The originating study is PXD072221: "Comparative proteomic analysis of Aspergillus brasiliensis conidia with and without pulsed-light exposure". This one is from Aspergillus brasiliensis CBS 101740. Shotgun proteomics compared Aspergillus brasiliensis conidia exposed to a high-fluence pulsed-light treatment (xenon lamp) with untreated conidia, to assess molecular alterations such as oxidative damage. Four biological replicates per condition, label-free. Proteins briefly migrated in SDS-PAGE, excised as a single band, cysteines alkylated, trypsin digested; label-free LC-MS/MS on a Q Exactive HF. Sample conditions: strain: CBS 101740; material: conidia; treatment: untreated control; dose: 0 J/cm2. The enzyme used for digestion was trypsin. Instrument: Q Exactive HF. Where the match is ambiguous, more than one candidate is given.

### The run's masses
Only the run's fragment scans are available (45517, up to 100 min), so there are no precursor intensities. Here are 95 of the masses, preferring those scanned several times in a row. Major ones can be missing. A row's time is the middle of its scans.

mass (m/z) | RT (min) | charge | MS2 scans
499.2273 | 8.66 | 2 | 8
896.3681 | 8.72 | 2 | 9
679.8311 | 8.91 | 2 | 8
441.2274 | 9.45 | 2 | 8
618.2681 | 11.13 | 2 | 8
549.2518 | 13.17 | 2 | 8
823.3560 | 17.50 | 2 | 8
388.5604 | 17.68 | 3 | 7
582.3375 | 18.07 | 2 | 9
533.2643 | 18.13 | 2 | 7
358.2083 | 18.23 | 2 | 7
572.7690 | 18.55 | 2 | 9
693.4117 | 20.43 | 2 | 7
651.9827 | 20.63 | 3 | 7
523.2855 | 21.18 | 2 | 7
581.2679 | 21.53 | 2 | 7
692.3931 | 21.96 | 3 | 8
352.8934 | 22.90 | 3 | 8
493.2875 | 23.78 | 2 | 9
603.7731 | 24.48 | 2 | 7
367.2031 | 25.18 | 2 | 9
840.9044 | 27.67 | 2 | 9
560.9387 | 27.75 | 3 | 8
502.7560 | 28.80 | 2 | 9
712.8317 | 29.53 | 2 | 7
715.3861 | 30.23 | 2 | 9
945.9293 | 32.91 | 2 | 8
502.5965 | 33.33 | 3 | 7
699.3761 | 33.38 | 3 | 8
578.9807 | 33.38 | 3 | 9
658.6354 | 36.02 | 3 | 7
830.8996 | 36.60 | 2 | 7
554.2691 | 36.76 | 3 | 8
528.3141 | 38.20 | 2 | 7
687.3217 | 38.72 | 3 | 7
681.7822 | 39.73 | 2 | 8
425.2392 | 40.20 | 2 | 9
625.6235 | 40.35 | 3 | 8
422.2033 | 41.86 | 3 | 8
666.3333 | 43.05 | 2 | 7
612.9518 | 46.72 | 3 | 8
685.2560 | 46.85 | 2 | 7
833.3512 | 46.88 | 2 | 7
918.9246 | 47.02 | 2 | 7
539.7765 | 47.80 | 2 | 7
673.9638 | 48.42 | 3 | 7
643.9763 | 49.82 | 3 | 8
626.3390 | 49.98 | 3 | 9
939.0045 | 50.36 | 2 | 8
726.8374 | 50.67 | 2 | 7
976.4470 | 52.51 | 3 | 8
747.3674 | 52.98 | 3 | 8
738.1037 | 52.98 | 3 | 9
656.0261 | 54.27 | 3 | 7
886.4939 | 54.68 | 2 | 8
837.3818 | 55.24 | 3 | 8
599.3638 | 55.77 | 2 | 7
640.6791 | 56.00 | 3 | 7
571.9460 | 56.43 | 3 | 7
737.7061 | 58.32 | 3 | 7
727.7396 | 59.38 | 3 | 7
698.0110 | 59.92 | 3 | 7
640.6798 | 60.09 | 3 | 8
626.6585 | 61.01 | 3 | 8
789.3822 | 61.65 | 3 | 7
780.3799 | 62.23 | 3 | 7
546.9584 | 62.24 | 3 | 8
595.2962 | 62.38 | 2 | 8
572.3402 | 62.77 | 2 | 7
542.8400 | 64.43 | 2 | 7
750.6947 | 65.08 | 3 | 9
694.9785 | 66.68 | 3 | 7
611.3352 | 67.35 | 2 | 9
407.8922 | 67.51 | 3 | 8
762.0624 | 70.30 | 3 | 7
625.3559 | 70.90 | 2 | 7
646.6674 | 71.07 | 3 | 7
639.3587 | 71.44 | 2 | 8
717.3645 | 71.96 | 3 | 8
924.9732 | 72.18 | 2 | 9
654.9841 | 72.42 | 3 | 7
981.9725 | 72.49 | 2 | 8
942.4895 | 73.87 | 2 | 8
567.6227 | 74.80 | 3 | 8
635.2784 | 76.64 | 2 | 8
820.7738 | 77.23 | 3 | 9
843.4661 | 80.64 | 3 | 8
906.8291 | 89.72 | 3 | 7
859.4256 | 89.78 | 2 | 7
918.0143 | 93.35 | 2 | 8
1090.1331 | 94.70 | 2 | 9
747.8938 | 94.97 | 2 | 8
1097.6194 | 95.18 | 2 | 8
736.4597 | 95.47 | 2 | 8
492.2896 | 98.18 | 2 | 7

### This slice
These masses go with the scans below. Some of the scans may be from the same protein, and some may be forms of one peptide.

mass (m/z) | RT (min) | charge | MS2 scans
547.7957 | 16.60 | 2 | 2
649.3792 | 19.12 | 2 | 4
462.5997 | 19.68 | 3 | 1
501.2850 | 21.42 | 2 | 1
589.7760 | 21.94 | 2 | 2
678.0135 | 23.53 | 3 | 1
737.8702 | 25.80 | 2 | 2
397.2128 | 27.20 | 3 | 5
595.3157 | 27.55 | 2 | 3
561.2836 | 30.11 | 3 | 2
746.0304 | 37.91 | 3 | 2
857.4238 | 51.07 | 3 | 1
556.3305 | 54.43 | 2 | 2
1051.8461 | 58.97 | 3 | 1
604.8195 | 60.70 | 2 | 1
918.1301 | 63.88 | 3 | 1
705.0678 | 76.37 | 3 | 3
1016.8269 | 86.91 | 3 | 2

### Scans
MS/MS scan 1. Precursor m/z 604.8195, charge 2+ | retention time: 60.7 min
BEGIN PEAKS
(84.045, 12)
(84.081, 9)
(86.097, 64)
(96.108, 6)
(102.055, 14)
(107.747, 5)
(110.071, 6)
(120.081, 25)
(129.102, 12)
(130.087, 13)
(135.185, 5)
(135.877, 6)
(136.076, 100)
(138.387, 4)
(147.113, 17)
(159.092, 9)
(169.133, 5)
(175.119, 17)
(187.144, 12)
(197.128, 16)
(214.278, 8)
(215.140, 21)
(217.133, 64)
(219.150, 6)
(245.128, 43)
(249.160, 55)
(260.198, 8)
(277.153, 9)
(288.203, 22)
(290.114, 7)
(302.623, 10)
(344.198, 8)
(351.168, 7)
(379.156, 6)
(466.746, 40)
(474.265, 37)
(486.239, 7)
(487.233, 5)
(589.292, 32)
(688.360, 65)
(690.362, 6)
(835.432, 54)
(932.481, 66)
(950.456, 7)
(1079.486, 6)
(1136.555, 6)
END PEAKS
Candidates, best first:
1. LYPFVDGEIR, 99%
From: Glycerol-3-phosphate dehydrogenase (ASPBRDRAFT_122007, A0A1L9URF5)
Fragment assignments:
| m/z | ion |
|---|---|
| 84.045 | immonium E-18 |
| 86.097 | immonium L/I |
| 102.055 | immonium E |
| 120.081 | immonium F |
| 136.076 | immonium Y |
| 175.119 | y1 |
| 217.133 | int. PF-28 |
| 245.128 | int. PF |
| 249.160 | a2 |
| 277.153 | b2 |
| 288.203 | y2 |
| 344.198 | int. PFV |
| 466.746 | y8(2+) |
| 474.265 | y4 |
| 589.292 | y5 |
| 688.360 | y6 |
| 835.432 | y7 |
| 932.481 | y8 |

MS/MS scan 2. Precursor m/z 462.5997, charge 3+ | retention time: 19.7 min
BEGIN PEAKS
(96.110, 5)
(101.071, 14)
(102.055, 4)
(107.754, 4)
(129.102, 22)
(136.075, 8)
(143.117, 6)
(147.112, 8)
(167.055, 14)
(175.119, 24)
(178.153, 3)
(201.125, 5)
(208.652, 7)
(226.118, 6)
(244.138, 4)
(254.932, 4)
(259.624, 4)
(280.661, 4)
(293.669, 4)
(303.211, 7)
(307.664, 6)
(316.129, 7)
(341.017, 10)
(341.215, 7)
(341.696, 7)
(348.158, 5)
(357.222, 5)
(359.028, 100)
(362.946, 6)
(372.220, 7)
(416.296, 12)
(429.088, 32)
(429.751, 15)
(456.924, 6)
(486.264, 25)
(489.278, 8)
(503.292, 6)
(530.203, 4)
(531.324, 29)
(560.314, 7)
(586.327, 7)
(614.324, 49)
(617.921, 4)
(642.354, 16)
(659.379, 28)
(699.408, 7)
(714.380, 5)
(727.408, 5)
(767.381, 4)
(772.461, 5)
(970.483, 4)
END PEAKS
Candidates, best first:
1. SRLEQIQDLKR, 99%
From: Glycerol-3-phosphate dehydrogenase (ASPBRDRAFT_122007, A0A1L9URF5)
Fragment assignments:
| m/z | ion |
|---|---|
| 101.071 | immonium Q |
| 102.055 | immonium E |
| 175.119 | y1 |
| 208.652 | y3(2+) |
| 244.138 | b2 |
| 303.211 | y2 |
| 307.664 | b5(2+) |
| 357.222 | b3 |
| 416.296 | y3 |
| 456.924 | parent-17(3+) |
| 486.264 | b4 |
| 531.324 | y4 |
| 586.327 | a5 |
| 614.324 | b5 |
| 642.354 | y5-17 |
| 659.379 | y5 |
| 699.408 | a6 |
| 727.408 | b6 |
| 772.461 | y6 |
| 970.483 | b8 |

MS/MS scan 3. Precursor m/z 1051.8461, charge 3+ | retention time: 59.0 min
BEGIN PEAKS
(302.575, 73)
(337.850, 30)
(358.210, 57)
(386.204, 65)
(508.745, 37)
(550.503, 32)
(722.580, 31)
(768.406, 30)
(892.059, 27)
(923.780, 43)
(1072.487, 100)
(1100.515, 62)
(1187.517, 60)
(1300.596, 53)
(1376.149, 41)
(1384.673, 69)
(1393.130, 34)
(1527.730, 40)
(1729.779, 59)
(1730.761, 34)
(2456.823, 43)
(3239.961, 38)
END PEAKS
Candidates, best first:
1. GVTGAPDISGVGGSGLVSDGAVLDGSC[+57.0215]QTHQVR, 90%
From: Glycerol-3-phosphate dehydrogenase (ASPBRDRAFT_122007, A0A1L9URF5)
Fragment assignments:
| m/z | ion |
|---|---|
| 386.204 | b5 |
| 768.406 | y6 |
| 1072.487 | y9 |
| 1100.515 | y22(2+) |
| 1187.517 | y10 |
| 1300.596 | y11 |
| 1376.149 | y28-17(2+) |
| 1384.673 | y28(2+) |
| 1527.730 | y14 |
| 1729.779 | y16 |

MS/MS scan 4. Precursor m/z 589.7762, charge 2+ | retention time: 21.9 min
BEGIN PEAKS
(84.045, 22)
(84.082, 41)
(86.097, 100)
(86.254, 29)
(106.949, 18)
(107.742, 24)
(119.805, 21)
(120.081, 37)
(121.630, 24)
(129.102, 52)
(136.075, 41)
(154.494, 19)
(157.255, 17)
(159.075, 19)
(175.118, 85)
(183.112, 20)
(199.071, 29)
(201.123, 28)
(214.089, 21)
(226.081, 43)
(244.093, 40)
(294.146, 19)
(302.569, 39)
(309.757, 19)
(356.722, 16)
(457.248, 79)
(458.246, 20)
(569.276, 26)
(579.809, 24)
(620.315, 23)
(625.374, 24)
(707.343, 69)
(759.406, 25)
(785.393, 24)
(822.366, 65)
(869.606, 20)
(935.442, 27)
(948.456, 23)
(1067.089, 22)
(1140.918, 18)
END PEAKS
Candidates, best first:
1. ENLDSYPNAR, 99%
From: 2-oxoglutarate dehydrogenase, mitochondrial (ASPBRDRAFT_43970, A0A1L9UH99)
Fragment assignments:
| m/z | ion |
|---|---|
| 84.045 | immonium E-18 |
| 86.097 | immonium L/I |
| 136.075 | immonium Y |
| 175.118 | y1 |
| 226.081 | b2-18 |
| 244.093 | b2 |
| 457.248 | y4 |
| 620.315 | y5 |
| 707.343 | y6 |
| 822.366 | y7 |
| 935.442 | y8 |

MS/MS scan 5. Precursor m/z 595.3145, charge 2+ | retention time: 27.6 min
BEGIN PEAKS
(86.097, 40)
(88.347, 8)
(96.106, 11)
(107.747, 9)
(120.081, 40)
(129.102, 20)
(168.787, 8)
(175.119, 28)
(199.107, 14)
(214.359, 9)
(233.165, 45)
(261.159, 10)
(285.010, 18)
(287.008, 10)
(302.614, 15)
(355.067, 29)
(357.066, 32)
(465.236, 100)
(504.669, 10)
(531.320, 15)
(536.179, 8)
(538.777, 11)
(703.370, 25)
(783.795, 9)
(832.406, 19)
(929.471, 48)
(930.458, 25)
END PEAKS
Candidates, best first:
1. IFPEGDKLDR, 99%
From: 2-oxoglutarate dehydrogenase, mitochondrial (ASPBRDRAFT_43970, A0A1L9UH99)
Fragment assignments:
| m/z | ion |
|---|---|
| 86.097 | immonium L/I |
| 120.081 | immonium F |
| 175.119 | y1 |
| 233.165 | a2 |
| 261.159 | b2 |
| 465.236 | y8(2+) |
| 531.320 | y4 |
| 538.777 | y9(2+) |
| 703.370 | y6 |
| 832.406 | y7 |
| 929.471 | y8 |

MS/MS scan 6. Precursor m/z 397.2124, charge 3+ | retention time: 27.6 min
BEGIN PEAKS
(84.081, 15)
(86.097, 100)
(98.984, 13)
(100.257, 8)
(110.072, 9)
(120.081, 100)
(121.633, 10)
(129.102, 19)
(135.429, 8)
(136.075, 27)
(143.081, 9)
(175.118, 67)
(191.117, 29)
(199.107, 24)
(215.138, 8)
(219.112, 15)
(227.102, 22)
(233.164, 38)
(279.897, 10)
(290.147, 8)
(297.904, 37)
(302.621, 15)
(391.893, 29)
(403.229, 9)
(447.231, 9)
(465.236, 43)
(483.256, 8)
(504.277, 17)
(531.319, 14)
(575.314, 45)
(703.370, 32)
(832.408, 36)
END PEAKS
The same neutral mass as scan 5, at another charge and at about the same time. Shared peaks include scan 5's y1, y4, y6, y7 and y8(2+).
Candidates, best first:
1. IFPEGDKLDR, 99%
From: 2-oxoglutarate dehydrogenase, mitochondrial (ASPBRDRAFT_43970, A0A1L9UH99)
Fragment assignments:
| m/z | ion |
|---|---|
| 84.081 | immonium K-17 |
| 86.097 | immonium L/I |
| 120.081 | immonium F |
| 175.118 | y1 |
| 199.107 | int. PE-28 |
| 227.102 | int. PE |
| 233.164 | a2 |
| 290.147 | y2 |
| 403.229 | y3 |
| 465.236 | y8(2+) |
| 531.319 | y4 |
| 703.370 | y6 |
| 832.408 | y7 |

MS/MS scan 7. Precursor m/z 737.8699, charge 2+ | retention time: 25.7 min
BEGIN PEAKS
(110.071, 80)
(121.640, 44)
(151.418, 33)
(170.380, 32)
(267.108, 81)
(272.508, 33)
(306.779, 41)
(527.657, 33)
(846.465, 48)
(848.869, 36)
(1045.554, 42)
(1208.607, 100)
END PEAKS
Candidates, best first:
1. HEYAQTATDVIAR, 90%
From: Glycerol-3-phosphate dehydrogenase (ASPBRDRAFT_122007, A0A1L9URF5)
Fragment assignments:
| m/z | ion |
|---|---|
| 110.071 | immonium H |
| 267.108 | b2 |
| 846.465 | y8 |
| 1045.554 | y10 |
| 1208.607 | y11 |

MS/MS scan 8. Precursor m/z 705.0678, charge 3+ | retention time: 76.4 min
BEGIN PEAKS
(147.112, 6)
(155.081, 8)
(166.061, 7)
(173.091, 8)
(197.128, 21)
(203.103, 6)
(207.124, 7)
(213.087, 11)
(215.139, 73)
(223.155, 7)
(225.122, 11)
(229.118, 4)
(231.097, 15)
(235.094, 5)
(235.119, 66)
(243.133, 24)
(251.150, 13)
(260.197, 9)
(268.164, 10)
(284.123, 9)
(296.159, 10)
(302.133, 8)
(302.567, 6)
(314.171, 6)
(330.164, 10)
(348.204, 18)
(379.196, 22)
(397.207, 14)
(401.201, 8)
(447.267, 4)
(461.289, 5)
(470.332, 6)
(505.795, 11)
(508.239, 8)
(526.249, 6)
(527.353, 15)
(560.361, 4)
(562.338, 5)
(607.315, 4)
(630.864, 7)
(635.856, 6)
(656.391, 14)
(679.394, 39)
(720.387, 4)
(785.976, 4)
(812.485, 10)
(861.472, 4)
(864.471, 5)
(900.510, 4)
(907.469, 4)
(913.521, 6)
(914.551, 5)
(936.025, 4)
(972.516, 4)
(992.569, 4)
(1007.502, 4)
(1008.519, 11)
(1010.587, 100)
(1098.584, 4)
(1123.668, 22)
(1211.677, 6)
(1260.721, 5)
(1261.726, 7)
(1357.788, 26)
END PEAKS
Candidates, best first:
1. ELATEVLPHLPTGVEGPLLK, 99%
From: 2-oxoglutarate dehydrogenase, mitochondrial (ASPBRDRAFT_43970, A0A1L9UH99)
Fragment assignments:
| m/z | ion |
|---|---|
| 147.112 | y1 |
| 155.081 | int. GP |
| 173.091 | int. AT |
| 203.103 | int. TE-28 |
| 207.124 | int. PH-28 |
| 213.087 | int. TE-18 |
| 215.139 | a2 |
| 223.155 | int. HL-28 |
| 225.122 | b2-18 |
| 229.118 | int. EV |
| 231.097 | int. TE |
| 235.119 | int. PH |
| 243.133 | b2 |
| 251.150 | int. HL |
| 260.197 | y2 |
| 268.164 | int. GPL |
| 284.123 | int. EGP |
| 296.159 | b3-18 |
| 302.133 | int. ATE |
| 314.171 | b3 |
| 330.164 | int. TEV |
| 348.204 | int. LPH |
| 397.207 | b4-18 |
| 401.201 | int. ATEV |
| 447.267 | int. VLPH |
| 461.289 | int. LPHL |
| 470.332 | y4 |
| 505.795 | y10(2+) |
| 526.249 | b5-18 |
| 527.353 | y5 |
| 562.338 | y11(2+) |
| 630.864 | y12(2+) |
| 656.391 | y6 |
| 679.394 | y13(2+) |
| 720.387 | b14-18(2+) |
| 812.485 | y8 |
| 900.510 | y17(2+) |
| 913.521 | y9 |
| 936.025 | y18(2+) |
| 972.516 | b9-18 |
| 992.569 | y19(2+) |
| 1010.587 | y10 |
| 1123.668 | y11 |
| 1260.721 | y12 |
| 1261.726 | y12 13C |
| 1357.788 | y13 |

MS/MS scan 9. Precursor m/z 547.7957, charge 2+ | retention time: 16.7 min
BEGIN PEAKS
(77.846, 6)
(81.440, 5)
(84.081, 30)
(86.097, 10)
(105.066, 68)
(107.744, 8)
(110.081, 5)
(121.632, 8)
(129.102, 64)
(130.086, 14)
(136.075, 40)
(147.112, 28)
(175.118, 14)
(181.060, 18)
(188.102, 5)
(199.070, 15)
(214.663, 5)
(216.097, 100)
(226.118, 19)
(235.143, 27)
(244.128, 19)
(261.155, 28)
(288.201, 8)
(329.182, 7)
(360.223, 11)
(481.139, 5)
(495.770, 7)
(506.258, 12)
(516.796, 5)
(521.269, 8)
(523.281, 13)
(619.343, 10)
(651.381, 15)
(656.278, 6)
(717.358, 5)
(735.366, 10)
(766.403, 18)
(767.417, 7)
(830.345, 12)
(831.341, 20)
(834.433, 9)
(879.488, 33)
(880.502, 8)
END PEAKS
Candidates, best first:
1. SQLDKYVNK, 99%
From: 2-oxoglutarate dehydrogenase, mitochondrial (ASPBRDRAFT_43970, A0A1L9UH99)
Fragment assignments:
| m/z | ion |
|---|---|
| 84.081 | immonium K-17 |
| 86.097 | immonium L/I |
| 129.102 | y1-18 |
| 130.086 | y1-17 |
| 136.075 | immonium Y |
| 147.112 | y1 |
| 188.102 | a2 |
| 199.070 | b2-17 |
| 216.097 | b2 |
| 244.128 | y2-17 |
| 261.155 | y2 |
| 329.182 | b3 |
| 360.223 | y3 |
| 495.770 | y8-17(2+) |
| 506.258 | y4-17 |
| 523.281 | y4 |
| 651.381 | y5 |
| 717.358 | b6-18 |
| 735.366 | b6 |
| 766.403 | y6 |
| 834.433 | b7 |
| 879.488 | y7 |

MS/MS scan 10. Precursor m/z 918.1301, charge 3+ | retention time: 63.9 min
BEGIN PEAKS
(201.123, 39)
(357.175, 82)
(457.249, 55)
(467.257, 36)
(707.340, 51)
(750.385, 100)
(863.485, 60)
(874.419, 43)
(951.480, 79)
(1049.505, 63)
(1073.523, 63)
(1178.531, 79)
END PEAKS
Candidates, best first:
1. VEQLHPFPWAQLKENLDSYPNAR, 90%
From: 2-oxoglutarate dehydrogenase, mitochondrial (ASPBRDRAFT_43970, A0A1L9UH99)
Fragment assignments:
| m/z | ion |
|---|---|
| 201.123 | a2 |
| 357.175 | b3 |
| 457.249 | y4 |
| 707.340 | y6 |
| 951.480 | y16(2+) |
| 1049.505 | y9 |
| 1073.523 | y18(2+) |
| 1178.531 | y10 |

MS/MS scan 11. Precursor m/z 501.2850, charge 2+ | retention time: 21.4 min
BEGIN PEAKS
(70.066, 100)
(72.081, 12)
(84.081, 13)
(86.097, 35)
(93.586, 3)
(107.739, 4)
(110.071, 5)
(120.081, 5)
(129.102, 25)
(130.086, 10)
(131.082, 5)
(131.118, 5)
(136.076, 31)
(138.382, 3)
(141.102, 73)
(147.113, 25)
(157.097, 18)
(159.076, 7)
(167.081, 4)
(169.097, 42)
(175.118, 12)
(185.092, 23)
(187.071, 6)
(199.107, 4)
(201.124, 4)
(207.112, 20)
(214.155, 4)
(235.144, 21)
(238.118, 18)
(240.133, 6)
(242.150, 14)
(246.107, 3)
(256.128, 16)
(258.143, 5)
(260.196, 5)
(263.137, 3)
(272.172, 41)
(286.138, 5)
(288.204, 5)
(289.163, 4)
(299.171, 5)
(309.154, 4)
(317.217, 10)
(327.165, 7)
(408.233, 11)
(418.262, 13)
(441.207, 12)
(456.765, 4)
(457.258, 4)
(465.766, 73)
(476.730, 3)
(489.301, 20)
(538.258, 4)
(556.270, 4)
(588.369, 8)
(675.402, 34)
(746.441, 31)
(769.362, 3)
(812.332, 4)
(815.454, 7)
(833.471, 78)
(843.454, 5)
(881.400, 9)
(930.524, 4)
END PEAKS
Candidates, best first:
1. APSASVATGLK, 99%
From: 2-oxoglutarate dehydrogenase, mitochondrial (ASPBRDRAFT_43970, A0A1L9UH99)
Fragment assignments:
| m/z | ion |
|---|---|
| 70.066 | immonium P |
| 72.081 | immonium V |
| 84.081 | immonium K-17 |
| 86.097 | immonium L/I |
| 129.102 | y1-18 |
| 130.086 | y1-17 |
| 131.082 | int. SA-28 |
| 141.102 | a2 |
| 147.113 | y1 |
| 157.097 | int. PS-28 |
| 159.076 | int. SA |
| 167.081 | int. PS-18 |
| 169.097 | b2 |
| 185.092 | int. PS |
| 238.118 | b3-18 |
| 240.133 | int. ASV-18 |
| 246.107 | int. SAS |
| 256.128 | b3 |
| 258.143 | int. ASV |
| 260.196 | y2 |
| 299.171 | a4 |
| 309.154 | b4-18 |
| 317.217 | y3 |
| 327.165 | b4 |
| 408.233 | y9-18(2+) |
| 418.262 | y4 |
| 456.765 | y10-18(2+) |
| 465.766 | y10(2+) |
| 489.301 | y5 |
| 588.369 | y6 |
| 675.402 | y7 |
| 746.441 | y8 |
| 815.454 | y9-18 |
| 833.471 | y9 |
| 930.524 | y10 |

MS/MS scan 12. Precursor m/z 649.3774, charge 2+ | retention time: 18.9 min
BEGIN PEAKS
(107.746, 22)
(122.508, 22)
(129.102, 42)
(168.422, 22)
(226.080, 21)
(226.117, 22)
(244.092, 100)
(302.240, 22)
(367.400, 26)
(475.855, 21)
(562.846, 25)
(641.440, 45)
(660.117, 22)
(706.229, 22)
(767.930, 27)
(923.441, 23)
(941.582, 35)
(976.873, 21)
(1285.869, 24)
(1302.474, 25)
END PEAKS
Candidates, best first:
1. DQLTAQPVAVKK, 90%
From: Mitogen-activated protein kinase (ASPBRDRAFT_122582, A0A1L9UPF0)
Fragment assignments:
| m/z | ion |
|---|---|
| 129.102 | y1-18 |
| 226.080 | b2-18 |
| 244.092 | b2 |
| 641.440 | y6 |
| 941.582 | y9 |

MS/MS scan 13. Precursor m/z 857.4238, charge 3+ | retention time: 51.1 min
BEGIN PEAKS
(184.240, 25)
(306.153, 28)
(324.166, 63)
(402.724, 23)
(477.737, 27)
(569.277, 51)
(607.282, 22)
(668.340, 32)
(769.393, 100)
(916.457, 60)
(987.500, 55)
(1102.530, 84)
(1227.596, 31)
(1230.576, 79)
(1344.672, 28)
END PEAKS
Candidates, best first:
1. SVHLKEEQEFLQDAFTVHQER, 90%
From: 2-oxoglutarate dehydrogenase, mitochondrial (ASPBRDRAFT_43970, A0A1L9UH99)
Fragment assignments:
| m/z | ion |
|---|---|
| 306.153 | b3-18 |
| 324.166 | b3 |
| 569.277 | y4 |
| 607.282 | y10-17(2+) |
| 668.340 | y5 |
| 769.393 | y6 |
| 916.457 | y7 |
| 987.500 | y8 |
| 1102.530 | y9 |
| 1227.596 | b10 |
| 1230.576 | y10 |

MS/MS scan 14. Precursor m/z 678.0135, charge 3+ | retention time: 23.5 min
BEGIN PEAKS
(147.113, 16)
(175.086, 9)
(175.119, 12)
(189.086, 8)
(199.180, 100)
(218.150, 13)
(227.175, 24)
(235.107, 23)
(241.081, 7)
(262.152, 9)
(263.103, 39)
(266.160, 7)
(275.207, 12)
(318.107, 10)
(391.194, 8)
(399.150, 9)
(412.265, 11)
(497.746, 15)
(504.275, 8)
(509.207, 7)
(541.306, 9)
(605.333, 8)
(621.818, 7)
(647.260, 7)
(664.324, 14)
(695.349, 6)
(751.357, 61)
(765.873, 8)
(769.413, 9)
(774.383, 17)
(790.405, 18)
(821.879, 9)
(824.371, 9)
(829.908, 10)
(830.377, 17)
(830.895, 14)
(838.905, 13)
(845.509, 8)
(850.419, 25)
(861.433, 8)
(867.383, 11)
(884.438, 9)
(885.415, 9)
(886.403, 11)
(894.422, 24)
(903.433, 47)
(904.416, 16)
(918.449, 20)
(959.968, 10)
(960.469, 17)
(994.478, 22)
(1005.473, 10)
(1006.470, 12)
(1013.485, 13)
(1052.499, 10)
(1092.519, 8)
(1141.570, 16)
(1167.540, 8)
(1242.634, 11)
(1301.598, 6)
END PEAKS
Candidates, best first:
1. LIEEGTFTKEDIDEHKK, 99%
From: 2-oxoglutarate dehydrogenase, mitochondrial (ASPBRDRAFT_43970, A0A1L9UH99)
Fragment assignments:
| m/z | ion |
|---|---|
| 147.113 | y1 |
| 199.180 | a2 |
| 227.175 | b2 |
| 262.152 | y4-18(2+) |
| 266.160 | int. HK |
| 275.207 | y2 |
| 412.265 | y3 |
| 541.306 | y4 |
| 621.818 | y10(2+) |
| 695.349 | y11(2+) |
| 765.873 | y13-17(2+) |
| 769.413 | y6 |
| 774.383 | y13(2+) |
| 790.405 | b7 |
| 829.908 | y14-18(2+) |
| 838.905 | y14(2+) |
| 884.438 | y7 |
| 894.422 | y15-18(2+) |
| 903.433 | y15(2+) |
| 959.968 | y16(2+) |
| 960.469 | y16(2+) 13C |
| 1013.485 | y8 |
| 1141.570 | y9 |
| 1242.634 | y10 |

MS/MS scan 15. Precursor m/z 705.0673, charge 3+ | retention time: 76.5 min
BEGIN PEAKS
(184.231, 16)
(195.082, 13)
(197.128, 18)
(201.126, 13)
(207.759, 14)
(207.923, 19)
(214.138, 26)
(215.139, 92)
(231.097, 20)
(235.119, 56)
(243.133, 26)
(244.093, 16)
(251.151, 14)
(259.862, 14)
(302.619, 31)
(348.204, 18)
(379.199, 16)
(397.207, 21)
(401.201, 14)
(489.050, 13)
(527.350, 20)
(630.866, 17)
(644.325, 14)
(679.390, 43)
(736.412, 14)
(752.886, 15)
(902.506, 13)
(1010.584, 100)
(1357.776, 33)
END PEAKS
Same precursor as scan 8 and at about the same time. The peaks in common include that scan's b2, y5, y10, y12(2+), y13 and y13(2+).
Candidates, best first:
1. ELATEVLPHLPTGVEGPLLK, 90%
From: 2-oxoglutarate dehydrogenase, mitochondrial (ASPBRDRAFT_43970, A0A1L9UH99)
Fragment assignments:
| m/z | ion |
|---|---|
| 215.139 | a2 |
| 231.097 | int. TE |
| 235.119 | int. PH |
| 243.133 | b2 |
| 251.151 | int. HL |
| 348.204 | int. LPH |
| 397.207 | b4-18 |
| 401.201 | int. ATEV |
| 527.350 | y5 |
| 630.866 | y12(2+) |
| 679.390 | y13(2+) |
| 1010.584 | y10 |
| 1357.776 | y13 |

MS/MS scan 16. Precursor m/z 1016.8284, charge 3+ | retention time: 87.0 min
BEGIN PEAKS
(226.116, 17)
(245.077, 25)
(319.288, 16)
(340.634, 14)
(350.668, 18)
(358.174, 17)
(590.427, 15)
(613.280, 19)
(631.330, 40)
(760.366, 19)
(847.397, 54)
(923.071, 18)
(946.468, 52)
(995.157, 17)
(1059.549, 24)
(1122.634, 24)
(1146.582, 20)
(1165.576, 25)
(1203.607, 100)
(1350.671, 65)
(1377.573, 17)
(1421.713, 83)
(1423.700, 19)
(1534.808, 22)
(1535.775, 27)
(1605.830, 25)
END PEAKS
Candidates, best first:
1. AVDEGQGIDWATAEALAFGSLVSEGYHVR, 90%
From: 2-oxoglutarate dehydrogenase, mitochondrial (ASPBRDRAFT_43970, A0A1L9UH99)
Fragment assignments:
| m/z | ion |
|---|---|
| 245.077 | int. DE |
| 631.330 | y5 |
| 760.366 | y6 |
| 847.397 | y7 |
| 946.468 | y8 |
| 1059.549 | y9 |
| 1146.582 | y10 |
| 1203.607 | y11 |
| 1350.671 | y12 |
| 1421.713 | y13 |
| 1534.808 | y14 |
| 1605.830 | y15 |

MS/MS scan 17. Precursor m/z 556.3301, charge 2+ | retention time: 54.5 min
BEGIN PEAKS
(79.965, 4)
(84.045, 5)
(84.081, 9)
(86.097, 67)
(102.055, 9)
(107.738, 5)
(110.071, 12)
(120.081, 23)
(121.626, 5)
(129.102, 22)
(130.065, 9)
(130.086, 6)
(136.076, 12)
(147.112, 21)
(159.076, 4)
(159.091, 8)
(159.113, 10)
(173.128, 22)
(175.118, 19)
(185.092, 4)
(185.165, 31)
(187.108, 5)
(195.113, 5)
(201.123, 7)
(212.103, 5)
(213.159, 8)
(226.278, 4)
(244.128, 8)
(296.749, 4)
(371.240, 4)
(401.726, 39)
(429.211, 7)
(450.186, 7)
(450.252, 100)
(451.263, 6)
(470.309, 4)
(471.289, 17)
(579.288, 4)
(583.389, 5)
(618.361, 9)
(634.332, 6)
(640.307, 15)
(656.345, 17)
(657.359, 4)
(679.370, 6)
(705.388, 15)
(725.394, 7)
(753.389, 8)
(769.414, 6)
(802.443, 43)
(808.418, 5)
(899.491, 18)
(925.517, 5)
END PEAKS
Candidates, best first:
1. LVPPSFPNIK, 99%
From: Glycerol-3-phosphate dehydrogenase (ASPBRDRAFT_122007, A0A1L9URF5)
Fragment assignments:
| m/z | ion |
|---|---|
| 84.081 | immonium K-17 |
| 86.097 | immonium L/I |
| 120.081 | immonium F |
| 129.102 | y1-18 |
| 130.086 | y1-17 |
| 147.112 | y1 |
| 185.092 | int. PS |
| 185.165 | a2 |
| 195.113 | int. PP |
| 212.103 | int. PN |
| 213.159 | b2 |
| 401.726 | y7(2+) |
| 429.211 | int. PPSF |
| 450.252 | y8(2+) |
| 471.289 | y4 |
| 618.361 | y5 |
| 640.307 | int. PPSFPN |
| 705.388 | y6 |
| 802.443 | y7 |
| 899.491 | y8 |

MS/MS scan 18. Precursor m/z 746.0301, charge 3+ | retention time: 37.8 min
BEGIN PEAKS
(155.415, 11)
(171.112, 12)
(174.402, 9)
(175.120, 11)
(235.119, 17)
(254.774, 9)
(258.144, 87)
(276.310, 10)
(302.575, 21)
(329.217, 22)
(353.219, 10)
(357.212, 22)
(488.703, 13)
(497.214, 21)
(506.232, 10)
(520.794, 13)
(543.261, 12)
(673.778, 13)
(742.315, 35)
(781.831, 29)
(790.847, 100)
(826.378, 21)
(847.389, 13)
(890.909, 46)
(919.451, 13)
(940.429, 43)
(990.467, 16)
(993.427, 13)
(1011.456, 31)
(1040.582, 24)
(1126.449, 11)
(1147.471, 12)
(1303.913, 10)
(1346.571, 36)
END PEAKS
Candidates, best first:
1. SGLVVSLPHGYDGQGPEHSSGR, 99%
From: 2-oxoglutarate dehydrogenase, mitochondrial (ASPBRDRAFT_43970, A0A1L9UH99)
Fragment assignments:
| m/z | ion |
|---|---|
| 171.112 | int. GL |
| 175.120 | y1 |
| 235.119 | int. PH |
| 258.144 | b3 |
| 329.217 | a4 |
| 357.212 | b4 |
| 506.232 | y10(2+) |
| 543.261 | y5 |
| 742.315 | y14(2+) |
| 781.831 | y15-18(2+) |
| 790.847 | y15(2+) |
| 826.378 | y8 |
| 847.389 | y16(2+) |
| 890.909 | y17(2+) |
| 940.429 | y18(2+) |
| 1011.456 | y10 |
| 1346.571 | y13 |

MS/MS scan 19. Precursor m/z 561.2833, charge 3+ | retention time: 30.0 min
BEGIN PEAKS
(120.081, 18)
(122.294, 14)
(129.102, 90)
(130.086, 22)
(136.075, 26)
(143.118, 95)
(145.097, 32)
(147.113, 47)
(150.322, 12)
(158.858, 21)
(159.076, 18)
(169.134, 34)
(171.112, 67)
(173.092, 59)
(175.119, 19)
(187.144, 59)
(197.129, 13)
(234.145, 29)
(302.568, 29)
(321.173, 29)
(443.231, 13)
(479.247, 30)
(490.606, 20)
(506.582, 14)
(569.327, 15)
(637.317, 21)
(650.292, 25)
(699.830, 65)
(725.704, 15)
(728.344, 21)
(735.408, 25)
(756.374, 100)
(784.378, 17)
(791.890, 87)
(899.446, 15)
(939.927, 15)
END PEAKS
Candidates, best first:
1. VAIVERDDFSAGTSSK, 99%
From: Glycerol-3-phosphate dehydrogenase (ASPBRDRAFT_122007, A0A1L9URF5)
Fragment assignments:
| m/z | ion |
|---|---|
| 120.081 | immonium F |
| 129.102 | y1-18 |
| 130.086 | y1-17 |
| 143.118 | a2 |
| 147.113 | y1 |
| 159.076 | int. SA |
| 171.112 | b2 |
| 234.145 | y2 |
| 321.173 | y3 |
| 479.247 | y5 |
| 637.317 | y7 |
| 650.292 | y12(2+) |
| 699.830 | y13(2+) |
| 756.374 | y14(2+) |
| 784.378 | y8 |
| 791.890 | y15(2+) |

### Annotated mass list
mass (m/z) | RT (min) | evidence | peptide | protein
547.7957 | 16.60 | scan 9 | SQLDKYVNK | 2-oxoglutarate dehydrogenase, mitochondrial (A0A1L9UH99)
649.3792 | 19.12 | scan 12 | DQLTAQPVAVKK | Mitogen-activated protein kinase (A0A1L9UPF0)
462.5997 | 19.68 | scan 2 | SRLEQIQDLKR | Glycerol-3-phosphate dehydrogenase (A0A1L9URF5)
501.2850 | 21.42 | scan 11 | APSASVATGLK | 2-oxoglutarate dehydrogenase, mitochondrial (A0A1L9UH99)
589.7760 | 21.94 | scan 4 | ENLDSYPNAR | 2-oxoglutarate dehydrogenase, mitochondrial (A0A1L9UH99)
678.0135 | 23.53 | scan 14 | LIEEGTFTKEDIDEHKK | 2-oxoglutarate dehydrogenase, mitochondrial (A0A1L9UH99)
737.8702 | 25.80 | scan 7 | HEYAQTATDVIAR | Glycerol-3-phosphate dehydrogenase (A0A1L9URF5)
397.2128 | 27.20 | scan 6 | IFPEGDKLDR | 2-oxoglutarate dehydrogenase, mitochondrial (A0A1L9UH99)
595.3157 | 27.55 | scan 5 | IFPEGDKLDR | 2-oxoglutarate dehydrogenase, mitochondrial (A0A1L9UH99)
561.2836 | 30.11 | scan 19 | VAIVERDDFSAGTSSK | Glycerol-3-phosphate dehydrogenase (A0A1L9URF5)
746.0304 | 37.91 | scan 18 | SGLVVSLPHGYDGQGPEHSSGR | 2-oxoglutarate dehydrogenase, mitochondrial (A0A1L9UH99)
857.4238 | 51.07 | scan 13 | SVHLKEEQEFLQDAFTVHQER | 2-oxoglutarate dehydrogenase, mitochondrial (A0A1L9UH99)
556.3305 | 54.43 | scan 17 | LVPPSFPNIK | Glycerol-3-phosphate dehydrogenase (A0A1L9URF5)
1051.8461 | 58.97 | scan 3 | GVTGAPDISGVGGSGLVSDGAVLDGSC[+57.0215]QTHQVR | Glycerol-3-phosphate dehydrogenase (A0A1L9URF5)
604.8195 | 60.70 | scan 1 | LYPFVDGEIR | Glycerol-3-phosphate dehydrogenase (A0A1L9URF5)
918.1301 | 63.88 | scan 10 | VEQLHPFPWAQLKENLDSYPNAR | 2-oxoglutarate dehydrogenase, mitochondrial (A0A1L9UH99)
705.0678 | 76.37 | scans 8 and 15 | ELATEVLPHLPTGVEGPLLK | 2-oxoglutarate dehydrogenase, mitochondrial (A0A1L9UH99)
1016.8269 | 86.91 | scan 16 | AVDEGQGIDWATAEALAFGSLVSEGYHVR | 2-oxoglutarate dehydrogenase, mitochondrial (A0A1L9UH99)

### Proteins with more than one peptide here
- Scans 1, 2, 3, 7, 17 and 19: 6 peptides of Glycerol-3-phosphate dehydrogenase (ASPBRDRAFT_122007, A0A1L9URF5). These scans cover residues 54-74, 109-124, 476-508, 569-578 and 583-595 of its 711 residues.
- Scans 4, 5, 6, 8, 9, 10, 11, 13, 14, 15, 16 and 18: 10 peptides of 2-oxoglutarate dehydrogenase, mitochondrial (ASPBRDRAFT_43970, A0A1L9UH99). These scans cover residues 561-586, 622-641, 670-698, 798-819, 833-842, 953-975 and 1018-1049 of its 1053 residues.